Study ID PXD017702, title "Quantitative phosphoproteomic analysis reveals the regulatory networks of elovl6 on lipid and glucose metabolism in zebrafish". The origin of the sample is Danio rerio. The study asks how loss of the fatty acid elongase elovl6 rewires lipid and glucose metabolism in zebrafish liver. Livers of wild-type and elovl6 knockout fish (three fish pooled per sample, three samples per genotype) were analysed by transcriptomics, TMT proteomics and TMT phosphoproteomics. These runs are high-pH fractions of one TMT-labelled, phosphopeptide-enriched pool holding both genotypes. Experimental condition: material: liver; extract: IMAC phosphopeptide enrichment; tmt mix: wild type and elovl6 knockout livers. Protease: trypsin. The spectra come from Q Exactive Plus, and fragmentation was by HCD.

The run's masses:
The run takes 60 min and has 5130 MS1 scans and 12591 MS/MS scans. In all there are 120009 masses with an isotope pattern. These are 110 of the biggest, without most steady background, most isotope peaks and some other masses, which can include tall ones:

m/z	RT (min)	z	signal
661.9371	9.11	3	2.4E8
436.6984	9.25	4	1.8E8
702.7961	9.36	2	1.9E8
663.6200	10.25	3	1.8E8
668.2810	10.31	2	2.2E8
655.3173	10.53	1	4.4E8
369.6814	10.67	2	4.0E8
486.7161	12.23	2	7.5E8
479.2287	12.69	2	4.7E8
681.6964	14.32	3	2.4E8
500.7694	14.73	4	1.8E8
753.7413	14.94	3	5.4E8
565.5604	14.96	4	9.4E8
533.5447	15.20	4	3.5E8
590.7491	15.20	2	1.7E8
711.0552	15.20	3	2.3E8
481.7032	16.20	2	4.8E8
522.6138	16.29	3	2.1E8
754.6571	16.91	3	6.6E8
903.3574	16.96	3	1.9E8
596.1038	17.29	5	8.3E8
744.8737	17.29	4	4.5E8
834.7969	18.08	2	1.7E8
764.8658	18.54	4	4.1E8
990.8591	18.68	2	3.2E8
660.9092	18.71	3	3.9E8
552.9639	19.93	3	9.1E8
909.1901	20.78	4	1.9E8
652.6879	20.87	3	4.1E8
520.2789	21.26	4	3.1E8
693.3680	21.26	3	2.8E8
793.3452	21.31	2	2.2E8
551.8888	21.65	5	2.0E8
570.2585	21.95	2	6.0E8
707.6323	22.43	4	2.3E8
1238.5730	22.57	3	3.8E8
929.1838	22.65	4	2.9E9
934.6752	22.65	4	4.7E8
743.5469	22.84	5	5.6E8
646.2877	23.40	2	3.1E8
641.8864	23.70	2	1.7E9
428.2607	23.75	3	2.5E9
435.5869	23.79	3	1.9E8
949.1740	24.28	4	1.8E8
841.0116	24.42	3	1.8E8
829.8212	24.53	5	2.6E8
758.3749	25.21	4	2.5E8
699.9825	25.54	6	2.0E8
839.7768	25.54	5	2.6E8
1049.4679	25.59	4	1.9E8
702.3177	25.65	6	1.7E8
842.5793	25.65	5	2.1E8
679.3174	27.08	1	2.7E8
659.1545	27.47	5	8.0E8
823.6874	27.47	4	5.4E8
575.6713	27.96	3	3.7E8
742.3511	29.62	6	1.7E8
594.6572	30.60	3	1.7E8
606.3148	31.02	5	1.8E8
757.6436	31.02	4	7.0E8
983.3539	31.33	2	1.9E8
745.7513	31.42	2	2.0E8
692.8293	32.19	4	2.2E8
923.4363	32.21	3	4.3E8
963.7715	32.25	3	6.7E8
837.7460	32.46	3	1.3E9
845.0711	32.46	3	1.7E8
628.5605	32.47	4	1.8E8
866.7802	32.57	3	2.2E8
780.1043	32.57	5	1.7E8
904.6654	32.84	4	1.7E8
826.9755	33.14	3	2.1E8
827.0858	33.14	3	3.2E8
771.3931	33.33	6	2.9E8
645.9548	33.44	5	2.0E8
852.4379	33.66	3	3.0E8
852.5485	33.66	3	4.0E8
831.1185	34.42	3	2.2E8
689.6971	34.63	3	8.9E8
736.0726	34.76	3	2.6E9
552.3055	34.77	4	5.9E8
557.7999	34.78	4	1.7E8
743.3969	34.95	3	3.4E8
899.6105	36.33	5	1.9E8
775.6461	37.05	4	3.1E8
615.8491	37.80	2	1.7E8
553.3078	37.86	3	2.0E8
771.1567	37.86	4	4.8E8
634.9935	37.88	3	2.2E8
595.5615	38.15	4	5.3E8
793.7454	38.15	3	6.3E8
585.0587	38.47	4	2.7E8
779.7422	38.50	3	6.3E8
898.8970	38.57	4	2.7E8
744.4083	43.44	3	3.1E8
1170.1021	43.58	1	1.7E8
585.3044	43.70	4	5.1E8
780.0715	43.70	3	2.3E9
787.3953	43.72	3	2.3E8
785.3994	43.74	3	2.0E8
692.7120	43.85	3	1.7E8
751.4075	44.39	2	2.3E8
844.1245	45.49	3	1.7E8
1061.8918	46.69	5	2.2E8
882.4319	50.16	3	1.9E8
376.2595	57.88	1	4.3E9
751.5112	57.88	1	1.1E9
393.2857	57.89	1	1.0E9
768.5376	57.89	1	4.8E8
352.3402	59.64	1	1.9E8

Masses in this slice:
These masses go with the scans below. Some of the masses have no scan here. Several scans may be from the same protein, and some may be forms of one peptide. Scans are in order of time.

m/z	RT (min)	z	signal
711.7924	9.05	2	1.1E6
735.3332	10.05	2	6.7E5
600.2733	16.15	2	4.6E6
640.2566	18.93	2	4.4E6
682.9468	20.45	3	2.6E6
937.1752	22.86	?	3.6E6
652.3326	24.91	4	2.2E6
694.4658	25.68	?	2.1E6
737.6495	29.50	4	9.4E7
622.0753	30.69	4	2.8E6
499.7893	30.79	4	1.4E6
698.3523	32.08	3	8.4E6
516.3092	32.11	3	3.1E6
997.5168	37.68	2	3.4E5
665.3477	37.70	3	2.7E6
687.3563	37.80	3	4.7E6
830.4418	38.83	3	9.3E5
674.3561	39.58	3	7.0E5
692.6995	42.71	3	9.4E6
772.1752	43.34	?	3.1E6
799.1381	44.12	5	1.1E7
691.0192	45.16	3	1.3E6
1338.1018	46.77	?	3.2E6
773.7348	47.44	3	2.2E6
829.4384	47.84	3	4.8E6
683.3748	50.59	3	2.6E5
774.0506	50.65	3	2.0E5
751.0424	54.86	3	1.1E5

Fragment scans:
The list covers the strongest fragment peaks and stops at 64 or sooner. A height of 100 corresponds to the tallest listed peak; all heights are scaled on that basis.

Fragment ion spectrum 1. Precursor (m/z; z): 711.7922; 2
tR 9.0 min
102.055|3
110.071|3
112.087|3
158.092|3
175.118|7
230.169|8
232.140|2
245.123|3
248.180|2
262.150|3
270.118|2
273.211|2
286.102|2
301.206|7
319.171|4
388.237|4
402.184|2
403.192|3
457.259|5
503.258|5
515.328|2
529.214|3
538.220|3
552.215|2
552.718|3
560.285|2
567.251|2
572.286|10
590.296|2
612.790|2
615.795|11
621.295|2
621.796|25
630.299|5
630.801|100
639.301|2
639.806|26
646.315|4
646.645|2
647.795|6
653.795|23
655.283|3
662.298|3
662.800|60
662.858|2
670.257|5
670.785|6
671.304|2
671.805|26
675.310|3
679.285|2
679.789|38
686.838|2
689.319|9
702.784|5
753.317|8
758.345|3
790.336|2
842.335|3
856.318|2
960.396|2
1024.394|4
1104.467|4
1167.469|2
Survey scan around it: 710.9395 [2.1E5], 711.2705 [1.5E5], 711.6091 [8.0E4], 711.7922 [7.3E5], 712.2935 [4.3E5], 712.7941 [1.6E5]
Proposed peptide: [TMT6plex]-ASS[Phospho]DGEGTM[Oxidation]SR, probability 98%
Source protein: Insulin receptor substrate 1 (irs1, E7F4P8)
Matched peaks: 102.055 = imm(E); 112.087 = imm(R-NH3); 158.092 = y1-NH3; 175.118 = y1; 230.169 = cleaved tag; 245.123 = y2-NH3; 262.150 = y2; 273.211 = a1; 301.206 = b1; 388.237 = b2; 457.259 = b3-H3PO4; 503.258 = y5-CH4SO; 567.251 = y5; 572.286 = b4-H3PO4; 662.800 = precursor-H3PO4++; 670.257 = b4; 679.789 = precursor-CH4SO++; 689.319 = y7-CH4SO; 702.784 = precursor-H2O++; 753.317 = y7; 758.345 = b6-H3PO4; 856.318 = b6; 1024.394 = y10-H3PO4

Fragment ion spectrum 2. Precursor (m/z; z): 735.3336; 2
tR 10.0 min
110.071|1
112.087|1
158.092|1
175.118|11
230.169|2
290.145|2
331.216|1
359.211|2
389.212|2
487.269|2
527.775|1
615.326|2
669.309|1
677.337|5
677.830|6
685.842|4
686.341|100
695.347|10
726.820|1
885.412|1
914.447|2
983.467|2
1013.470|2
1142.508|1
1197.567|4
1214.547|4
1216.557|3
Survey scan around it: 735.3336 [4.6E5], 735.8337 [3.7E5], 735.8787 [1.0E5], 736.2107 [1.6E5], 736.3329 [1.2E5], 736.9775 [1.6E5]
Proposed peptide: [TMT6plex]-EQQANNS[Phospho]VDR, probability 99%
Source protein: AT hook-containing transcription factor 1 (ahctf1, A0A8N7T6T7)
Matched peaks: 112.087 = imm(R-NH3); 158.092 = y1-NH3; 175.118 = y1; 230.169 = cleaved tag; 290.145 = y2; 331.216 = a1; 359.211 = b1; 389.212 = y3; 487.269 = b2; 615.326 = b3; 686.341 = precursor-H3PO4++; 726.820 = precursor-NH3++; 885.412 = y8-H3PO4; 914.447 = b6; 983.467 = b7-H3PO4; 1013.470 = y9-H3PO4; 1197.567 = b9-H3PO4

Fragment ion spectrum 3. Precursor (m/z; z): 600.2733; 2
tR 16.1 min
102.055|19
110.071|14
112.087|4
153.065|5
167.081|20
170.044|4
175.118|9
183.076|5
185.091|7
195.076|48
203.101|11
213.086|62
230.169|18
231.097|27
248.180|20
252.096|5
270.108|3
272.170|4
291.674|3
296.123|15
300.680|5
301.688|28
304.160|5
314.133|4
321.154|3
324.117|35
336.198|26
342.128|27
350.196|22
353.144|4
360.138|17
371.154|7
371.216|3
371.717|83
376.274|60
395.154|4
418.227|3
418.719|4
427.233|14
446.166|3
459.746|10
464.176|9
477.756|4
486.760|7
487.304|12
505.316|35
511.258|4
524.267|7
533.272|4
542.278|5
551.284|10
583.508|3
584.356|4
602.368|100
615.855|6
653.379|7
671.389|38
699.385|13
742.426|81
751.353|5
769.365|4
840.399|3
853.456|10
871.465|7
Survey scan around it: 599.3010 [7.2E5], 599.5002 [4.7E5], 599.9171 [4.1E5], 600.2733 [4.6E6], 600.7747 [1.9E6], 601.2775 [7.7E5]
Proposed peptide: [Acetyl]-STEAS[Phospho]PEK[TMT6plex], probability 99%
Source protein: Heterogeneous nuclear ribonucleoprotein M (hnrnpm, F1R2E0)
Matched peaks: 102.055 = a1; 203.101 = a2; 213.086 = b2-H2O; 230.169 = cleaved tag; 231.097 = b2; 336.198 = y4-H3PO4++; 342.128 = b3-H2O; 360.138 = b3; 371.717 = y5-H3PO4++; 376.274 = y1; 486.760 = y7-H3PO4++; 487.304 = y2-H2O; 505.316 = y2; 551.284 = precursor-H3PO4++; 584.356 = y3-H2O; 602.368 = y3; 671.389 = y4-H3PO4; 742.426 = y5-H3PO4; 751.353 = y4-H2O; 769.365 = y4; 840.399 = y5; 871.465 = y6-H3PO4

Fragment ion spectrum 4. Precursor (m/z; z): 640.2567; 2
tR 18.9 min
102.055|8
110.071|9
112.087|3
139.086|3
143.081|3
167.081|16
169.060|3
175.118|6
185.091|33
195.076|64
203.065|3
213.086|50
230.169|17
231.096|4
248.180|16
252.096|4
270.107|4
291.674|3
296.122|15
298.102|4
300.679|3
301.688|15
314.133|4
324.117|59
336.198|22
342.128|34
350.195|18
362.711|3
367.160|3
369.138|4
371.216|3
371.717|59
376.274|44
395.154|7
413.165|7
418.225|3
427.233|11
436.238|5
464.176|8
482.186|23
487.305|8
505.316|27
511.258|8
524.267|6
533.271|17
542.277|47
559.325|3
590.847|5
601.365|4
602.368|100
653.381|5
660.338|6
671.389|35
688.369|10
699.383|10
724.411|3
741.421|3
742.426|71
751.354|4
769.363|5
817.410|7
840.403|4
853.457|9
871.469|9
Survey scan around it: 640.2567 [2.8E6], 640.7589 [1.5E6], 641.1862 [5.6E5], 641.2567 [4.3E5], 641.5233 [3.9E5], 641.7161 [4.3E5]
Relative to scan 3, this peptide measures about 79.97 Da heavier. Recurring here: that scan's y1, y2, y3, y4 and y5.
Proposed peptide: [Acetyl]-S[Phospho]TEAS[Phospho]PEK[TMT6plex], probability 85%; else [Acetyl]-ST[Phospho]EAS[Phospho]PEK[TMT6plex], probability 10%
The fragments leave the site open.
Source protein: Heterogeneous nuclear ribonucleoprotein M (hnrnpm, F1R2E0)
Matched peaks (top candidate): 102.055 = imm(E); 213.086 = b2-H3PO4; 230.169 = cleaved tag; 231.096 = int. TE; 336.198 = y4-H3PO4++; 342.128 = b3-H3PO4; 371.717 = y5-H3PO4++; 376.274 = y1; 413.165 = b4-H3PO4; 436.238 = y6-H3PO4++; 487.305 = y2-H2O; 505.316 = y2; 602.368 = y3; 671.389 = y4-H3PO4; 742.426 = y5-H3PO4; 751.354 = y4-H2O; 769.363 = y4; 840.403 = y5; 871.469 = y6-H3PO4

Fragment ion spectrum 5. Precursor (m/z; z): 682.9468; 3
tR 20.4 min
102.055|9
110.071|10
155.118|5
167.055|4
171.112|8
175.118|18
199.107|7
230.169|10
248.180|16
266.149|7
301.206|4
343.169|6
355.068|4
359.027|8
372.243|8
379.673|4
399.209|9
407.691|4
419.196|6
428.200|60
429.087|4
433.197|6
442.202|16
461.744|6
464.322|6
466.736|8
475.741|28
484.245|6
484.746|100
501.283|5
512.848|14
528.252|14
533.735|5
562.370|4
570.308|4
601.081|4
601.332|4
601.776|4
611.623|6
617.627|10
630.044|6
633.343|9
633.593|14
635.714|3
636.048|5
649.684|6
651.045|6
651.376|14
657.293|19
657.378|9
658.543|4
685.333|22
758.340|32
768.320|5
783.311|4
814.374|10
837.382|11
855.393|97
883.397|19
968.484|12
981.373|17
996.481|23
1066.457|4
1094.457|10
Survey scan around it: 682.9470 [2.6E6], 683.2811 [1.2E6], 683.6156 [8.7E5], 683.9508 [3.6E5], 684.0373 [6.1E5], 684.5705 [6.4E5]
Proposed peptide: [TMT6plex]-AAES[Phospho]DES[Phospho]LPTEESHR, probability 99%
Source protein: Pleckstrin homology domain-containing family G member 5 isoform X1 (plekhg5b, A0AB32TGG0)
Matched peaks: 102.055 = imm(E); 110.071 = imm(H); 171.112 = int. PT-CO; 175.118 = y1; 199.107 = int. PT; 230.169 = cleaved tag; 301.206 = b1; 372.243 = b2; 379.673 = y6++; 399.209 = y3; 419.196 = y7-H2O++; 428.200 = y7++; 475.741 = y8-H2O++; 484.746 = y8++; 501.283 = b3; 528.252 = y4; 570.308 = b4-H3PO4; 657.293 = y5; 685.333 = b5-H3PO4; 758.340 = y6; 783.311 = b5; 814.374 = b6-H3PO4; 837.382 = y7-H2O; 855.393 = y7; 968.484 = y8; 981.373 = b7-H3PO4; 1094.457 = b8-H3PO4

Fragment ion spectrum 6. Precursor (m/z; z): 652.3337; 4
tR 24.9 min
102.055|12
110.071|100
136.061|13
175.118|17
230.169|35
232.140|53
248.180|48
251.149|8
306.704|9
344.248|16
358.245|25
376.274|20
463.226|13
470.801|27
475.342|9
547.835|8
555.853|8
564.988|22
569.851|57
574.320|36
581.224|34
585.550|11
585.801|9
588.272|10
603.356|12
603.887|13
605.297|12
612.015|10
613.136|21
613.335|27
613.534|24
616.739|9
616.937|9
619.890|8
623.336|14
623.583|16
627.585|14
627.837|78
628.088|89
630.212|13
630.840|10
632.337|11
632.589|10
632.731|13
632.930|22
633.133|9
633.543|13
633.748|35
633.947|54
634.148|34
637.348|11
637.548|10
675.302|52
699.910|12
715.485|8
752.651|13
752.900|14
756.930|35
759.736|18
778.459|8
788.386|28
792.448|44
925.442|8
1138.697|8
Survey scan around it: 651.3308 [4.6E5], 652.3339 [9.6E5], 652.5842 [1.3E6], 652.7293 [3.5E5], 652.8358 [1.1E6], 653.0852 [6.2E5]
Proposed peptide: [TMT6plex]-K[TMT6plex]GAPAGPTPYGGAHLSAS[Phospho]TDGR, probability 60%; else [TMT6plex]-K[TMT6plex]GAPAGPTPYGGAHLSAST[Phospho]DGR, probability 25%; else [TMT6plex]-K[TMT6plex]GAPAGPTPYGGAHLS[Phospho]ASTDGR, probability 15%
The fragments leave the site open.
Source protein: ARF GTPase-activating protein GIT1 isoform X1 (git1, A0A0R4IPR8)
Matched peaks (top candidate): 110.071 = imm(H); 175.118 = y1; 230.169 = cleaved tag; 232.140 = y2; 251.149 = int. HL; 358.245 = b3++; 463.226 = y9-H3PO4++; 470.801 = b6++; 569.851 = b8++; 574.320 = b14+++; 588.272 = y6-H3PO4; 612.015 = b15+++; 627.837 = precursor-H3PO4++++; 628.088 = precursor-H3PO4++++ isotope; 675.302 = y7-H3PO4; 699.910 = b10++; 715.485 = b3; 756.930 = b12++; 788.386 = y8-H3PO4; 792.448 = b13++; 925.442 = y9-H3PO4; 1138.697 = b8

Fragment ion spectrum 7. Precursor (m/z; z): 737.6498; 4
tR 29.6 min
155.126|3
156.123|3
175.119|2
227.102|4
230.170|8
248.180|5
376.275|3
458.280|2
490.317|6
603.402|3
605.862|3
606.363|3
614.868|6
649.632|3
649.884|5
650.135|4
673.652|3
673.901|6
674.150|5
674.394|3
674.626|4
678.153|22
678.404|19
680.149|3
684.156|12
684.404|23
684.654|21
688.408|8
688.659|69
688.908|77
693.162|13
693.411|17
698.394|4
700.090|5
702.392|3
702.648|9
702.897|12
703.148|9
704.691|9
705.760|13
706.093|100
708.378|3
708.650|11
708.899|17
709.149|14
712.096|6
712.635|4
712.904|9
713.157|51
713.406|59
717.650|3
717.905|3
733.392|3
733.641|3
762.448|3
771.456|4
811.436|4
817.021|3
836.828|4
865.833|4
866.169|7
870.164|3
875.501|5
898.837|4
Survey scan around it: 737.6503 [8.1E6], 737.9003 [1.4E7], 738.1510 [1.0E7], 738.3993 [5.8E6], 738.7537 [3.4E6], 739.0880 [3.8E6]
Proposed peptide: unassigned

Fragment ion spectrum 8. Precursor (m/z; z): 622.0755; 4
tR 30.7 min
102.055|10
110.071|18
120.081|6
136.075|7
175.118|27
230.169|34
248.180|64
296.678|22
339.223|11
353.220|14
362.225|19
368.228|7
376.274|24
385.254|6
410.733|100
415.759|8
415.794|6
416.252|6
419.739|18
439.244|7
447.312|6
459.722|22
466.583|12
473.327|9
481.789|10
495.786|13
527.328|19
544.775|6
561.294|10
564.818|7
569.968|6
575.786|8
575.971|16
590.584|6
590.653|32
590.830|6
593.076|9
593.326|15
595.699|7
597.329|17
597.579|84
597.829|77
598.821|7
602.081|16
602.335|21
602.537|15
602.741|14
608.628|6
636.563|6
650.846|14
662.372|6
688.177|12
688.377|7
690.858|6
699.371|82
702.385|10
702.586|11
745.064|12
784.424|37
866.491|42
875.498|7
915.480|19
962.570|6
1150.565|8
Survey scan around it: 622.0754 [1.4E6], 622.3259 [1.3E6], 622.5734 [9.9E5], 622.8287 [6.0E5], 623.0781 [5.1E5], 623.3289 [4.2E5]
Proposed peptide: unknown

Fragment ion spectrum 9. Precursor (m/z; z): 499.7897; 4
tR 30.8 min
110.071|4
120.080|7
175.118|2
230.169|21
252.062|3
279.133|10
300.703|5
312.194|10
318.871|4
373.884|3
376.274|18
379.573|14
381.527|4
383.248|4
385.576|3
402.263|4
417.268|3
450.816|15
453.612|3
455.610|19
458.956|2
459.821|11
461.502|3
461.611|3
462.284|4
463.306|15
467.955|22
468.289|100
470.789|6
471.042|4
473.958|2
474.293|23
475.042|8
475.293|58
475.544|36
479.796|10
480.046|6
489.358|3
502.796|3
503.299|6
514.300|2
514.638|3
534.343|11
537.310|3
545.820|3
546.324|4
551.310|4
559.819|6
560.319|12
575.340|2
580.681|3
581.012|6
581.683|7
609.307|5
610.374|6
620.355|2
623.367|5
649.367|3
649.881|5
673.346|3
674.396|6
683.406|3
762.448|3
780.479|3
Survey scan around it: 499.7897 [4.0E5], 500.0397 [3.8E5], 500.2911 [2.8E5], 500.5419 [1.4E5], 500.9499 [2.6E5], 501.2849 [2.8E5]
Proposed peptide: [TMT6plex]-LTRPTRLS[Phospho]LDASK[TMT6plex], probability 60%; else [TMT6plex]-LTRPT[Phospho]RLSLDASK[TMT6plex], probability 35%
The fragments leave the site open.
Source protein: Insulin receptor substrate 1 (irs1, E7F4P8)
Matched peaks (top candidate): 230.169 = cleaved tag; 300.703 = b3++; 318.871 = b6+++; 376.274 = y1; 463.306 = y2; 468.289 = int. PTRL; 475.293 = precursor-H3PO4++++; 475.544 = precursor-H3PO4++++ isotope; 534.343 = y3; 649.367 = y4; 649.881 = y10-H3PO4++; 762.448 = y5

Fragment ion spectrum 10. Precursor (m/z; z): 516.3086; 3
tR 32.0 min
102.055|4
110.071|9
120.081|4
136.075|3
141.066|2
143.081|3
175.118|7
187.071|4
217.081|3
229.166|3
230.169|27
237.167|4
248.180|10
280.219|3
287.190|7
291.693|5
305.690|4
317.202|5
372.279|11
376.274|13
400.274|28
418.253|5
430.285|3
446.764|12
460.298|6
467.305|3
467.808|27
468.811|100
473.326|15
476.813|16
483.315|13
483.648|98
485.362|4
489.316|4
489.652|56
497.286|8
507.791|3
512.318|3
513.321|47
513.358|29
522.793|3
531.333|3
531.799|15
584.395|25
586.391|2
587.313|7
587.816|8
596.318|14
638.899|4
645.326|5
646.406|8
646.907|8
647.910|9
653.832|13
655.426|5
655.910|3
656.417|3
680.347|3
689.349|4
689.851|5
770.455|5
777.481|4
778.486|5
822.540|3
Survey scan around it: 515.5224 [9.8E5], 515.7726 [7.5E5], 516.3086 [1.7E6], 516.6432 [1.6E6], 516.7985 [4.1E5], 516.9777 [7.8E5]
Proposed peptide: [TMT6plex]-SIT[Phospho]PPLRPK[TMT6plex], probability 95%
Source protein: AT hook-containing transcription factor 1 (ahctf1, A0A8N7T6T7)
Matched peaks: 230.169 = cleaved tag; 237.167 = y2++; 317.202 = b1; 376.274 = y1; 430.285 = b2; 460.298 = y6-NH3++; 468.811 = y6++; 473.326 = y2; 483.648 = precursor-H3PO4+++; 513.321 = b3-H3PO4; 822.540 = y5-NH3

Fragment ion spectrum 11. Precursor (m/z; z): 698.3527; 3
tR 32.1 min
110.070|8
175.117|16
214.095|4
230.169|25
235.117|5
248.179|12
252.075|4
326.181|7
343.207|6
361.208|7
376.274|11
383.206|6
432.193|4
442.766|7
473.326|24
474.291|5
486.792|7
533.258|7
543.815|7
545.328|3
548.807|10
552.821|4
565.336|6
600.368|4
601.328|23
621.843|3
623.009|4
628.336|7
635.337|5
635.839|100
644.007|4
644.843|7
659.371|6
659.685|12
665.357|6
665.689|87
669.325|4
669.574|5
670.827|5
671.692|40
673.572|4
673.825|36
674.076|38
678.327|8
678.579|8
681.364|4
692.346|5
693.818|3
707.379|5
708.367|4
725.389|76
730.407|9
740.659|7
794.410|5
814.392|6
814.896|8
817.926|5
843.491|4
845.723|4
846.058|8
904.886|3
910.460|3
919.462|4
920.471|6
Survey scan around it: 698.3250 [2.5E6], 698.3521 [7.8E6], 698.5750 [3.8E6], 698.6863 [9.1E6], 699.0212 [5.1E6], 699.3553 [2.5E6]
Proposed peptide: [TMT6plex]-MIANALSRDS[Phospho]PPSTPAR, probability 99%
Source protein: Si:ch211-160d20.3 (si:ch211-160d20.3, Q1JQ47)
Matched peaks: 175.117 = y1; 230.169 = cleaved tag; 326.181 = y3-NH3; 343.207 = y3; 361.208 = b1; 474.291 = b2; 543.815 = b8++; 545.328 = b3; 601.328 = b9++; 628.336 = y6; 635.839 = b10-H3PO4++; 659.371 = b4; 665.689 = precursor-H3PO4+++; 692.346 = precursor-H2O+++; 707.379 = y7-H2O; 708.367 = y7-NH3; 725.389 = y7; 730.407 = b5; 794.410 = y8-H3PO4; 817.926 = y16-H3PO4++; 843.491 = b6

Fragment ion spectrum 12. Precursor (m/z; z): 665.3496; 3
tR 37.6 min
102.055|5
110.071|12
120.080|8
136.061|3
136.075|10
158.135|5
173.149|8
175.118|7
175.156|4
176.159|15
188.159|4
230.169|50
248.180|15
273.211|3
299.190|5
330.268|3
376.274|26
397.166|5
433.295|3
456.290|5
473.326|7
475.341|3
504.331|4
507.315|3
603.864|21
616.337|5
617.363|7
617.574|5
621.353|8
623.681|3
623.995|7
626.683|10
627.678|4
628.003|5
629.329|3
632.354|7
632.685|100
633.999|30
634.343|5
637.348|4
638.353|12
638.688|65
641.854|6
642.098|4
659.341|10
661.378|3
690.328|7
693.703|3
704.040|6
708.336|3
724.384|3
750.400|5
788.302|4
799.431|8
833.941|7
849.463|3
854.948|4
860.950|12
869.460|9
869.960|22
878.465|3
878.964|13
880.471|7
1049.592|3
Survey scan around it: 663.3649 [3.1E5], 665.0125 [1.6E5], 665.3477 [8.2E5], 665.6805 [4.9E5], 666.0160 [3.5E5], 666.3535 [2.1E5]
Proposed peptide: [TMT6plex]-S[Phospho]FEDK[TMT6plex]VENMK[TMT6plex], probability 99%
Source protein: Tpd52 like 2a isoform X1 (tpd52l2a, A0A8M2BEH5)
Matched peaks: 102.055 = imm(E); 120.080 = imm(F); 230.169 = cleaved tag; 376.274 = y1; 397.166 = b1; 507.315 = y2; 603.864 = y6++; 621.353 = y3; 632.685 = precursor-H3PO4+++; 638.353 = b7-H3PO4++; 659.341 = precursor-H2O+++; 661.378 = y7++; 690.328 = b4-H3PO4; 750.400 = y4; 788.302 = b4; 799.431 = y9++; 849.463 = y5

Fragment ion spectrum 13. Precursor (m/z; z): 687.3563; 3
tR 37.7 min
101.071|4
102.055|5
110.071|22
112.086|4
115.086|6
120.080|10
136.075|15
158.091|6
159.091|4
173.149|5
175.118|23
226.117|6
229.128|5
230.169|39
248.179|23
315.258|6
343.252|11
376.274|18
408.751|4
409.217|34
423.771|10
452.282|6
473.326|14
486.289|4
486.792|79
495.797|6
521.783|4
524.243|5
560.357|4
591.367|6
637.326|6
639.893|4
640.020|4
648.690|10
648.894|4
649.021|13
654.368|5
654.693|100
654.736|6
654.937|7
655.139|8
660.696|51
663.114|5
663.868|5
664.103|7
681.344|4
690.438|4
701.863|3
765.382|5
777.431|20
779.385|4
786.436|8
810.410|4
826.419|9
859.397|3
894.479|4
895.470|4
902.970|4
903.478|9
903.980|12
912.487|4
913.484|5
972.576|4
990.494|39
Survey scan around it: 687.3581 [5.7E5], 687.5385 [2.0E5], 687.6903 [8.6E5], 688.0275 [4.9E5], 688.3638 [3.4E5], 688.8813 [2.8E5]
Proposed peptide: [TMT6plex]-IFTVRGS[Phospho]PQQIDYAR, probability 99%
Source protein: Far upstream element-binding protein 1 isoform X1 (fubp1, A0AB32TXQ2)
Matched peaks: 101.071 = imm(Q); 112.086 = imm(R-NH3); 120.080 = imm(F); 136.075 = imm(Y); 158.091 = y1-NH3; 175.118 = y1; 226.117 = int. PQ; 229.128 = y2-NH3; 230.169 = cleaved tag; 315.258 = a1; 343.252 = b1; 409.217 = y3; 423.771 = b5++; 452.282 = b6++; 486.792 = b7-H3PO4++; 524.243 = y4; 591.367 = b3; 637.326 = y5; 654.693 = precursor-H3PO4+++; 681.344 = precursor-H2O+++; 690.438 = b4; 765.382 = y6; 777.431 = b12-H3PO4++; 810.410 = y14-H3PO4++; 826.419 = b12++; 859.397 = y14++; 894.479 = b14-H3PO4++; 972.576 = b7-H3PO4; 990.494 = y8

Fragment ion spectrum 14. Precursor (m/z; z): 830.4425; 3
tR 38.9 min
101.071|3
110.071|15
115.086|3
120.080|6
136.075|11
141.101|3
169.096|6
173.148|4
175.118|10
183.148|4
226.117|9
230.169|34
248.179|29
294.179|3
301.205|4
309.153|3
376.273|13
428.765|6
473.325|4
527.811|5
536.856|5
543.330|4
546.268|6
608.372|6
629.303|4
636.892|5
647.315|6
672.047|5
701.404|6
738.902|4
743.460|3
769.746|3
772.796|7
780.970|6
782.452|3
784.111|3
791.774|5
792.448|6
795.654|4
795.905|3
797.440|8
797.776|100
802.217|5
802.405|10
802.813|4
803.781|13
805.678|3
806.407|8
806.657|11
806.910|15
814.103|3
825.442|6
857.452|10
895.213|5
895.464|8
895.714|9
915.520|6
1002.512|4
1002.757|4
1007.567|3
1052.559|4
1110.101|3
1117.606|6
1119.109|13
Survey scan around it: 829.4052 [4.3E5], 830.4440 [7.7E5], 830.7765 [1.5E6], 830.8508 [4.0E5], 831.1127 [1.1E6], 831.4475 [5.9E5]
Proposed peptide: [TMT6plex]-ALESAYGS[Phospho]EK[TMT6plex]PSLTSAAIR, probability 70%; else [TMT6plex]-ALES[Phospho]AYGSEK[TMT6plex]PSLTSAAIR, probability 15%; else [TMT6plex]-ALESAY[Phospho]GSEK[TMT6plex]PSLTSAAIR, probability 5%
The fragments leave the site open.
Source protein: Aflatoxin B1 aldehyde reductase member 3 (akr7a3, Q6DHD5)
Matched peaks (top candidate): 136.075 = imm(Y); 175.118 = y1; 230.169 = cleaved tag; 301.205 = b1; 543.330 = b3; 636.892 = y10++; 701.404 = b5; 738.902 = b10-H3PO4++; 797.776 = precursor-H3PO4+++; 915.520 = y9; 1052.559 = b17-H3PO4++

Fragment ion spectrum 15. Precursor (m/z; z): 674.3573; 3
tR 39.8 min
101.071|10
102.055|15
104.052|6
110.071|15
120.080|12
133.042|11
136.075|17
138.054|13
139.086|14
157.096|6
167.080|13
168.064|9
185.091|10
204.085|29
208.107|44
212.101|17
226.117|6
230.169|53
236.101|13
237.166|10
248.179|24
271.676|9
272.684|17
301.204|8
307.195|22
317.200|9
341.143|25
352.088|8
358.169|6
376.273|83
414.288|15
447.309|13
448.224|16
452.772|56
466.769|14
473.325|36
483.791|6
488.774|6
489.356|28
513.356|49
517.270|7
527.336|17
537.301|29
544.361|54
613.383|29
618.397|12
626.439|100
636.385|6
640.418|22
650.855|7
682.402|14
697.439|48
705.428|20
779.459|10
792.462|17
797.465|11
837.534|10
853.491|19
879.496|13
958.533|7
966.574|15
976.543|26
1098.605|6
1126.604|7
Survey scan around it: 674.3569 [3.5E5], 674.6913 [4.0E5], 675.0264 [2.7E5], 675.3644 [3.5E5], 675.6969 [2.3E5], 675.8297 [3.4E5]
Proposed peptide: [TMT6plex]-ALVLPNEC[Carbamidomethyl]PSS[Phospho]PAK[TMT6plex], probability 98%
Source protein: Uncharacterized protein isoform X1 (si:ch211-188c16.1, A0AC58GZU8)
Matched peaks: 102.055 = imm(E); 133.042 = imm(C(cam)); 230.169 = cleaved tag; 272.684 = y3++; 301.204 = b1; 307.195 = y4-H3PO4++; 341.143 = int. PNE; 352.088 = int. PSS[Phospho]; 376.273 = y1; 414.288 = b2; 447.309 = y2; 448.224 = y6++; 513.356 = b3; 527.336 = y3-NH3; 544.361 = y3; 613.383 = y4-H3PO4; 626.439 = b4; 797.465 = y6-H3PO4; 837.534 = b6; 966.574 = b7; 1098.605 = a8; 1126.604 = b8

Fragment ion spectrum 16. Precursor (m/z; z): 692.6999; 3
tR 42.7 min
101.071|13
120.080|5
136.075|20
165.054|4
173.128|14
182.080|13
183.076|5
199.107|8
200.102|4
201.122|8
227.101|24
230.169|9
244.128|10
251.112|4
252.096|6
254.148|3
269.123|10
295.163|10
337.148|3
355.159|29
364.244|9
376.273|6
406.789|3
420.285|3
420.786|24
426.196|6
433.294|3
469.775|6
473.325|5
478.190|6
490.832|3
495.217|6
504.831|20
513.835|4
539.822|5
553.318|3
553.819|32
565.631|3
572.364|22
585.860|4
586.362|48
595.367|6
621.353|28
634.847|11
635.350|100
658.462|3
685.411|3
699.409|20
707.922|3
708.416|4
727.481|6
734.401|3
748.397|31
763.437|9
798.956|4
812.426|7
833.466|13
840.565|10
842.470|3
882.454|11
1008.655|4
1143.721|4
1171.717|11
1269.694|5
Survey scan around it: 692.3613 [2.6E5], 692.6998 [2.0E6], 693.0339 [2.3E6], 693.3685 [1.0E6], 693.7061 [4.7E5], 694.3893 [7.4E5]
Proposed peptide: unknown

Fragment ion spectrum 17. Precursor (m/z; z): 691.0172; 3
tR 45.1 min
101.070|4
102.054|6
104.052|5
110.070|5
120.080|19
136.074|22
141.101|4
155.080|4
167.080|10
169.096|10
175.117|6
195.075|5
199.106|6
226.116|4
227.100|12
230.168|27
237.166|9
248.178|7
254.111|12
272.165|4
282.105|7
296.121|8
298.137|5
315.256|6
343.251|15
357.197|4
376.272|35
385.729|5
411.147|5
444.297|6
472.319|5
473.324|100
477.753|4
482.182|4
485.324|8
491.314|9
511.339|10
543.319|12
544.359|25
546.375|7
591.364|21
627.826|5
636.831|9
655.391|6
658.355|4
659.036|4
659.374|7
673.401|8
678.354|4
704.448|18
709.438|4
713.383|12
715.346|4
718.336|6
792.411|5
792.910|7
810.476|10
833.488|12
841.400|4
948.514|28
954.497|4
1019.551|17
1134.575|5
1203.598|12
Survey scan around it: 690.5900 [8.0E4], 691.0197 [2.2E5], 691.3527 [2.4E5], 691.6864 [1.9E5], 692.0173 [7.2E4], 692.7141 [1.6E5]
Proposed peptide: [TMT6plex]-ITFIEDADS[Phospho]PEAPK[TMT6plex], probability 99%
Source protein: AT hook-containing transcription factor 1 (ahctf1, A0A8N7T6T7)
Matched peaks: 102.054 = imm(E); 120.080 = imm(F); 141.101 = int. AP-CO; 169.096 = int. AP; 199.106 = int. PE-CO; 227.100 = int. PE; 230.168 = cleaved tag; 237.166 = y2++; 298.137 = int. PEA; 315.256 = a1; 343.251 = b1; 376.272 = y1; 385.729 = y5++; 444.297 = b2; 473.324 = y2; 477.753 = y7-H3PO4++; 544.359 = y3; 591.364 = b3; 655.391 = y4-H2O; 658.355 = precursor-H3PO4+++; 673.401 = y4; 704.448 = b4; 833.488 = b5; 948.514 = b6; 954.497 = y7-H3PO4; 1019.551 = b7; 1134.575 = b8; 1203.598 = b9-H3PO4

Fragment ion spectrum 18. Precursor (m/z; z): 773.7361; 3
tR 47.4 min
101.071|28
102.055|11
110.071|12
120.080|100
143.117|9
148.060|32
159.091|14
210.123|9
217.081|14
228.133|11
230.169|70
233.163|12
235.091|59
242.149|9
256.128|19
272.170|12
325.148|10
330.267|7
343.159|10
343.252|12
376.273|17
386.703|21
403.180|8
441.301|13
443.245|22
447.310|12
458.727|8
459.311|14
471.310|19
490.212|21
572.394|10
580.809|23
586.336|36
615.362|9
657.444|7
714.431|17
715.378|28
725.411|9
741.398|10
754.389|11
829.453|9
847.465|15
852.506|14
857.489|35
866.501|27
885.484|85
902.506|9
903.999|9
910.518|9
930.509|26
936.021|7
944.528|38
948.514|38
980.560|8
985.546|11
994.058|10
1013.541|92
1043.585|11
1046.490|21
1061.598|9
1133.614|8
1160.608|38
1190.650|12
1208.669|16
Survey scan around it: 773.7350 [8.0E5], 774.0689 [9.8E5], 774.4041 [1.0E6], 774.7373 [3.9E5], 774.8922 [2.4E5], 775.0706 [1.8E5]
Proposed peptide: [TMT6plex]-LQDEGLQFITK[TMT6plex]SS[Phospho]VSE, probability 75%; else [TMT6plex]-LQDEGLQFITK[TMT6plex]S[Phospho]SVSE, probability 25%
The fragments leave the site open.
Source protein: Alpha-aminoadipic semialdehyde synthase, mitochondrial isoform X1 (aass, A0AC58IVD6)
Matched peaks (top candidate): 101.071 = imm(Q); 102.055 = imm(E); 120.080 = imm(F); 148.060 = y1; 217.081 = y2-H2O; 230.169 = cleaved tag; 235.091 = y2; 242.149 = int. LQ; 343.252 = b1; 403.180 = y4-H3PO4; 441.301 = int. TK[TMT6plex]-H2O; 459.311 = int. TK[TMT6plex]; 471.310 = b2; 490.212 = y5-H3PO4; 572.394 = int. ITK[TMT6plex]; 586.336 = b3; 715.378 = b4; 725.411 = y11-H3PO4++; 754.389 = b5-H2O; 847.465 = y6-H3PO4; 857.489 = b11-H2O++; 866.501 = b11++; 885.484 = b6; 944.528 = b13-H3PO4++; 948.514 = y7-H3PO4; 985.546 = a7; 994.058 = b14-H3PO4++; 1013.541 = b7; 1046.490 = y7; 1061.598 = y8-H3PO4; 1160.608 = b8; 1208.669 = y9-H3PO4

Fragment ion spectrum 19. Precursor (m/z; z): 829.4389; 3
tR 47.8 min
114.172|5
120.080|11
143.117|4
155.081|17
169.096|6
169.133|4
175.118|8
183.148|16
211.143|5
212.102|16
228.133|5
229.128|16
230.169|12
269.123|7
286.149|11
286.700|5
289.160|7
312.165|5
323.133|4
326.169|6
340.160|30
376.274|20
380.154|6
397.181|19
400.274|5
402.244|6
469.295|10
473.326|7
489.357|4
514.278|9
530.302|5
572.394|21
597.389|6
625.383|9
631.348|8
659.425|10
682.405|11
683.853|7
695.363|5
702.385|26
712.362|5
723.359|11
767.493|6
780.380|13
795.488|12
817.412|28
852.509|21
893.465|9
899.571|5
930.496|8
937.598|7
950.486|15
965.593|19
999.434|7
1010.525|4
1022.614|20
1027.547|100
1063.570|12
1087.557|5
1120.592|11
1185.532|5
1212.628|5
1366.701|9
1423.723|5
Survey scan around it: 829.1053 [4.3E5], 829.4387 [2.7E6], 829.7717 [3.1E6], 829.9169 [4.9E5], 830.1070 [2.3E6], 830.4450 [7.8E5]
Proposed peptide: [TMT6plex]-GLS[Phospho]GVGLGLGPGGQPIDATQLNR, probability 99%
Source protein: Heterogeneous nuclear ribonucleoprotein M (hnrnpm, F1R2E0)
Matched peaks: 155.081 = int. GP; 175.118 = y1; 183.148 = int. PI-CO; 211.143 = int. PI; 212.102 = int. GPG; 228.133 = int. LN; 230.169 = cleaved tag; 269.123 = int. GPGG; 289.160 = y2; 326.169 = int. PID; 340.160 = int. PGGQ; 400.274 = b2; 402.244 = y3; 469.295 = b3-H3PO4; 514.278 = y9++; 530.302 = y4; 625.383 = b5-H3PO4; 631.348 = y5; 682.405 = b6-H3PO4; 683.853 = y13++; 695.363 = a5; 702.385 = y6; 712.362 = y14++; 723.359 = b5; 780.380 = b6; 795.488 = b7-H3PO4; 817.412 = y7; 852.509 = b8-H3PO4; 893.465 = b7; 930.496 = y8; 950.486 = b8; 965.593 = b9-H3PO4; 1010.525 = y9-NH3; 1022.614 = b10-H3PO4; 1027.547 = y9; 1063.570 = b9; 1120.592 = b10; 1212.628 = y11; 1366.701 = y13; 1423.723 = y14

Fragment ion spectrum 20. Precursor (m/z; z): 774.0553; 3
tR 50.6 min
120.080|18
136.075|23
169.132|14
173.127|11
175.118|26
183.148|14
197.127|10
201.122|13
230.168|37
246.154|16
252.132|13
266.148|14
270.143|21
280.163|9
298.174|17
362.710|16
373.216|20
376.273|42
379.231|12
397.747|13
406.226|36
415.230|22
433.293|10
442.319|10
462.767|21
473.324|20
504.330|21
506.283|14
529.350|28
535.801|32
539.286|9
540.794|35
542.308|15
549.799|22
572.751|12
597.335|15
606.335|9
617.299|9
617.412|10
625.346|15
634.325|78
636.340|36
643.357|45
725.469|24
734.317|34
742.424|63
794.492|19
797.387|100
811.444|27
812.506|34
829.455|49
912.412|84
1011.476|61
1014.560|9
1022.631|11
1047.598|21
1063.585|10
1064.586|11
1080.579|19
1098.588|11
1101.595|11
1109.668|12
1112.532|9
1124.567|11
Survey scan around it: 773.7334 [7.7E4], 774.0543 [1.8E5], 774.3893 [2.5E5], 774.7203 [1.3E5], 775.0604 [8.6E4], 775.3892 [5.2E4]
Proposed peptide: [TMT6plex]-PSGATVSLS[Phospho]SLVDYPYQAR, probability 80%; else [TMT6plex]-PSGATVSLSS[Phospho]LVDYPYQAR, probability 15%
The fragments leave the site open.
Source protein: Rho GTPase-activating protein 45 isoform X1 (arhgap45b, A0A8M2BHU6)
Matched peaks (top candidate): 136.075 = imm(Y); 173.127 = int. TV-CO; 175.118 = y1; 201.122 = int. TV; 230.168 = cleaved tag; 246.154 = y2; 542.308 = b4; 617.299 = y5-NH3; 625.346 = b5-H2O; 634.325 = y5; 643.357 = b5; 742.424 = b6; 797.387 = y6; 811.444 = b7-H2O; 829.455 = b7; 912.412 = y7; 1011.476 = y8; 1098.588 = b10-H3PO4; 1124.567 = y9

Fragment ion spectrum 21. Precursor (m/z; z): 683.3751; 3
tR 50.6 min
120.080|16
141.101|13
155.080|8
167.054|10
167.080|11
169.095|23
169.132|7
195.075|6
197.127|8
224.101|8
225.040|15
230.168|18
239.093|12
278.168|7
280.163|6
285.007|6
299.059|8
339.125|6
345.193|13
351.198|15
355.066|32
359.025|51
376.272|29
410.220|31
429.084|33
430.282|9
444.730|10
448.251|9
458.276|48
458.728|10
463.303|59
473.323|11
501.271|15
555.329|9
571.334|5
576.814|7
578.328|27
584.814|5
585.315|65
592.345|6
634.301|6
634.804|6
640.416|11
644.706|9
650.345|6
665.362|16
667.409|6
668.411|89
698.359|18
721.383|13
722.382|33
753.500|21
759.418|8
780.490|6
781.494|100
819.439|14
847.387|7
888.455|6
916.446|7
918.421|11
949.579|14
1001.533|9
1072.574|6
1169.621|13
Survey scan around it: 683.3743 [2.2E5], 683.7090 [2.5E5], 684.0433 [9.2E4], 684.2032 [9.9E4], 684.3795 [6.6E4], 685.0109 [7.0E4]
Proposed peptide: [TMT6plex]-DIPLIPALSPGS[Phospho]N[Deamidated]SK[TMT6plex], probability 90%
Source protein: Forkhead box protein G1 (foxj2, E7FA97)
Matched peaks: 141.101 = int. PA-CO; 155.080 = int. PG; 169.095 = int. PA; 230.168 = cleaved tag; 345.193 = b1; 376.272 = y1; 430.282 = a2; 444.730 = y7-H3PO4++; 458.276 = b2; 463.303 = y2; 501.271 = y8-H3PO4++; 555.329 = b3; 578.328 = y3; 585.315 = y10-H3PO4++; 634.301 = y10++; 634.804 = y10++ isotope; 640.416 = a4; 668.411 = b4; 753.500 = a5; 781.494 = b5; 888.455 = y7-H3PO4; 949.579 = b7; 1001.533 = y8-H3PO4; 1072.574 = y9-H3PO4; 1169.621 = y10-H3PO4

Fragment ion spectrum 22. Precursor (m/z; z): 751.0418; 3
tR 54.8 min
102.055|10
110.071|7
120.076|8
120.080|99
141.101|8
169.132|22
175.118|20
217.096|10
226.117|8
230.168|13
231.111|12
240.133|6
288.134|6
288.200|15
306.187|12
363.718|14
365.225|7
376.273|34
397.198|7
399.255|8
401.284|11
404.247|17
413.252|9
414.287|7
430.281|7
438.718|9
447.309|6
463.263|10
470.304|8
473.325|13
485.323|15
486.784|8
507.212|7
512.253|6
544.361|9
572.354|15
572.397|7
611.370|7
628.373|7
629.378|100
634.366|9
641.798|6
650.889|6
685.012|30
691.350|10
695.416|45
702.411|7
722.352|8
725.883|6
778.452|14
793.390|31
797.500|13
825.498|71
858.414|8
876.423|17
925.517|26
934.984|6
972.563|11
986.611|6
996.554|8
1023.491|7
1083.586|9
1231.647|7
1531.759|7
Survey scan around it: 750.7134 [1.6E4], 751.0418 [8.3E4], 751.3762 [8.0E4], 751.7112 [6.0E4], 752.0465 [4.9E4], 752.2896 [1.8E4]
Proposed peptide: [TMT6plex]-ALASGPVFSAFT[Phospho]PQS[Phospho]ILR, probability 99%
Source protein: AT hook-containing transcription factor 1 (ahctf1, A0A8N7T6T7)
Matched peaks: 120.080 = imm(F); 175.118 = y1; 226.117 = int. PQ; 230.168 = cleaved tag; 288.200 = y2; 397.198 = y6++; 401.284 = y3; 414.287 = b2; 438.718 = y7-H3PO4++; 470.304 = y4-H3PO4; 485.323 = b3; 512.253 = y8-H3PO4++; 544.361 = a4; 572.354 = b4; 611.370 = b5-H2O; 629.378 = b5; 695.416 = y6-H3PO4; 793.390 = y6; 797.500 = a7; 825.498 = b7; 876.423 = y7-H3PO4; 972.563 = b8; 1023.491 = y8-H3PO4

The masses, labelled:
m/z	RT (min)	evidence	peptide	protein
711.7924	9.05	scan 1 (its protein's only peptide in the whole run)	[TMT6plex]-ASS[Phospho]DGEGTM[Oxidation]SR	irs1 (rests on one peptide)
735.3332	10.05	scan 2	[TMT6plex]-EQQANNS[Phospho]VDR	ahctf1
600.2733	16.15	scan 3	[Acetyl]-STEAS[Phospho]PEK[TMT6plex]	hnrnpm
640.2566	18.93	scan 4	[Acetyl]-S[Phospho]TEAS[Phospho]PEK[TMT6plex] (site uncertain)	hnrnpm
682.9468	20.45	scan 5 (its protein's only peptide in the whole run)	[TMT6plex]-AAES[Phospho]DES[Phospho]LPTEESHR	plekhg5b (rests on one peptide)
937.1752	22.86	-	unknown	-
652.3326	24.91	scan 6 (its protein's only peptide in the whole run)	[TMT6plex]-K[TMT6plex]GAPAGPTPYGGAHLSAS[Phospho]TDGR (site uncertain)	git1 (rests on one peptide)
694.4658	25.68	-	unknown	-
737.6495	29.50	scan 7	unknown	-
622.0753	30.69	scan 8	unknown	-
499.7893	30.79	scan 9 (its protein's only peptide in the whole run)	[TMT6plex]-LTRPTRLS[Phospho]LDASK[TMT6plex] (site uncertain)	irs1 (rests on one peptide)
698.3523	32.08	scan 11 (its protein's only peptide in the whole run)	[TMT6plex]-MIANALSRDS[Phospho]PPSTPAR	si:ch211-160d20.3 (rests on one peptide)
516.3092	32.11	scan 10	[TMT6plex]-SIT[Phospho]PPLRPK[TMT6plex]	ahctf1
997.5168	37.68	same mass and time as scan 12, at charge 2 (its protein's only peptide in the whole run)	[TMT6plex]-S[Phospho]FEDK[TMT6plex]VENMK[TMT6plex]	tpd52l2a (rests on one peptide)
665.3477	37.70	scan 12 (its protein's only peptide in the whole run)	[TMT6plex]-S[Phospho]FEDK[TMT6plex]VENMK[TMT6plex]	tpd52l2a (rests on one peptide)
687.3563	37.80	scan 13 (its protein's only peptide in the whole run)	[TMT6plex]-IFTVRGS[Phospho]PQQIDYAR	fubp1 (rests on one peptide)
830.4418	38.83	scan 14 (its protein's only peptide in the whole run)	[TMT6plex]-ALESAYGS[Phospho]EK[TMT6plex]PSLTSAAIR (site uncertain)	akr7a3 (rests on one peptide)
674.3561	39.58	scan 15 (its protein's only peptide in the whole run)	[TMT6plex]-ALVLPNEC[Carbamidomethyl]PSS[Phospho]PAK[TMT6plex]	si:ch211-188c16.1 (rests on one peptide)
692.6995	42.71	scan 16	unknown	-
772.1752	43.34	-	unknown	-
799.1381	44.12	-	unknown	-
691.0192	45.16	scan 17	[TMT6plex]-ITFIEDADS[Phospho]PEAPK[TMT6plex]	ahctf1
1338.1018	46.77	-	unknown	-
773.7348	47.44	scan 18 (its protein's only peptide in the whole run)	[TMT6plex]-LQDEGLQFITK[TMT6plex]SS[Phospho]VSE (site uncertain)	aass (rests on one peptide)
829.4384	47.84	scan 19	[TMT6plex]-GLS[Phospho]GVGLGLGPGGQPIDATQLNR	hnrnpm
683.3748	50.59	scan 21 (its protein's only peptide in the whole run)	[TMT6plex]-DIPLIPALSPGS[Phospho]N[Deamidated]SK[TMT6plex]	foxj2 (rests on one peptide)
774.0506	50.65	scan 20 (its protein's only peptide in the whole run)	[TMT6plex]-PSGATVSLS[Phospho]SLVDYPYQAR (site uncertain)	arhgap45b (rests on one peptide)
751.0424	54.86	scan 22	[TMT6plex]-ALASGPVFSAFT[Phospho]PQS[Phospho]ILR	ahctf1

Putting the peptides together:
- Scans 1 and 9: 2 peptides of Insulin receptor substrate 1 (irs1, E7F4P8). These scans cover residues 309-319 and 753-765 of its 1099 residues.
- Scans 2, 10, 17 and 22: 4 peptides of AT hook-containing transcription factor 1 (ahctf1, A0A8N7T6T7). These scans cover residues 1173-1190, 1208-1216, 1220-1233 and 1355-1364 of its 2527 residues.
- Scans 3, 4 and 19: 2 peptides of Heterogeneous nuclear ribonucleoprotein M (hnrnpm, F1R2E0). These scans cover residues 2-9 and 329-351 of its 715 residues.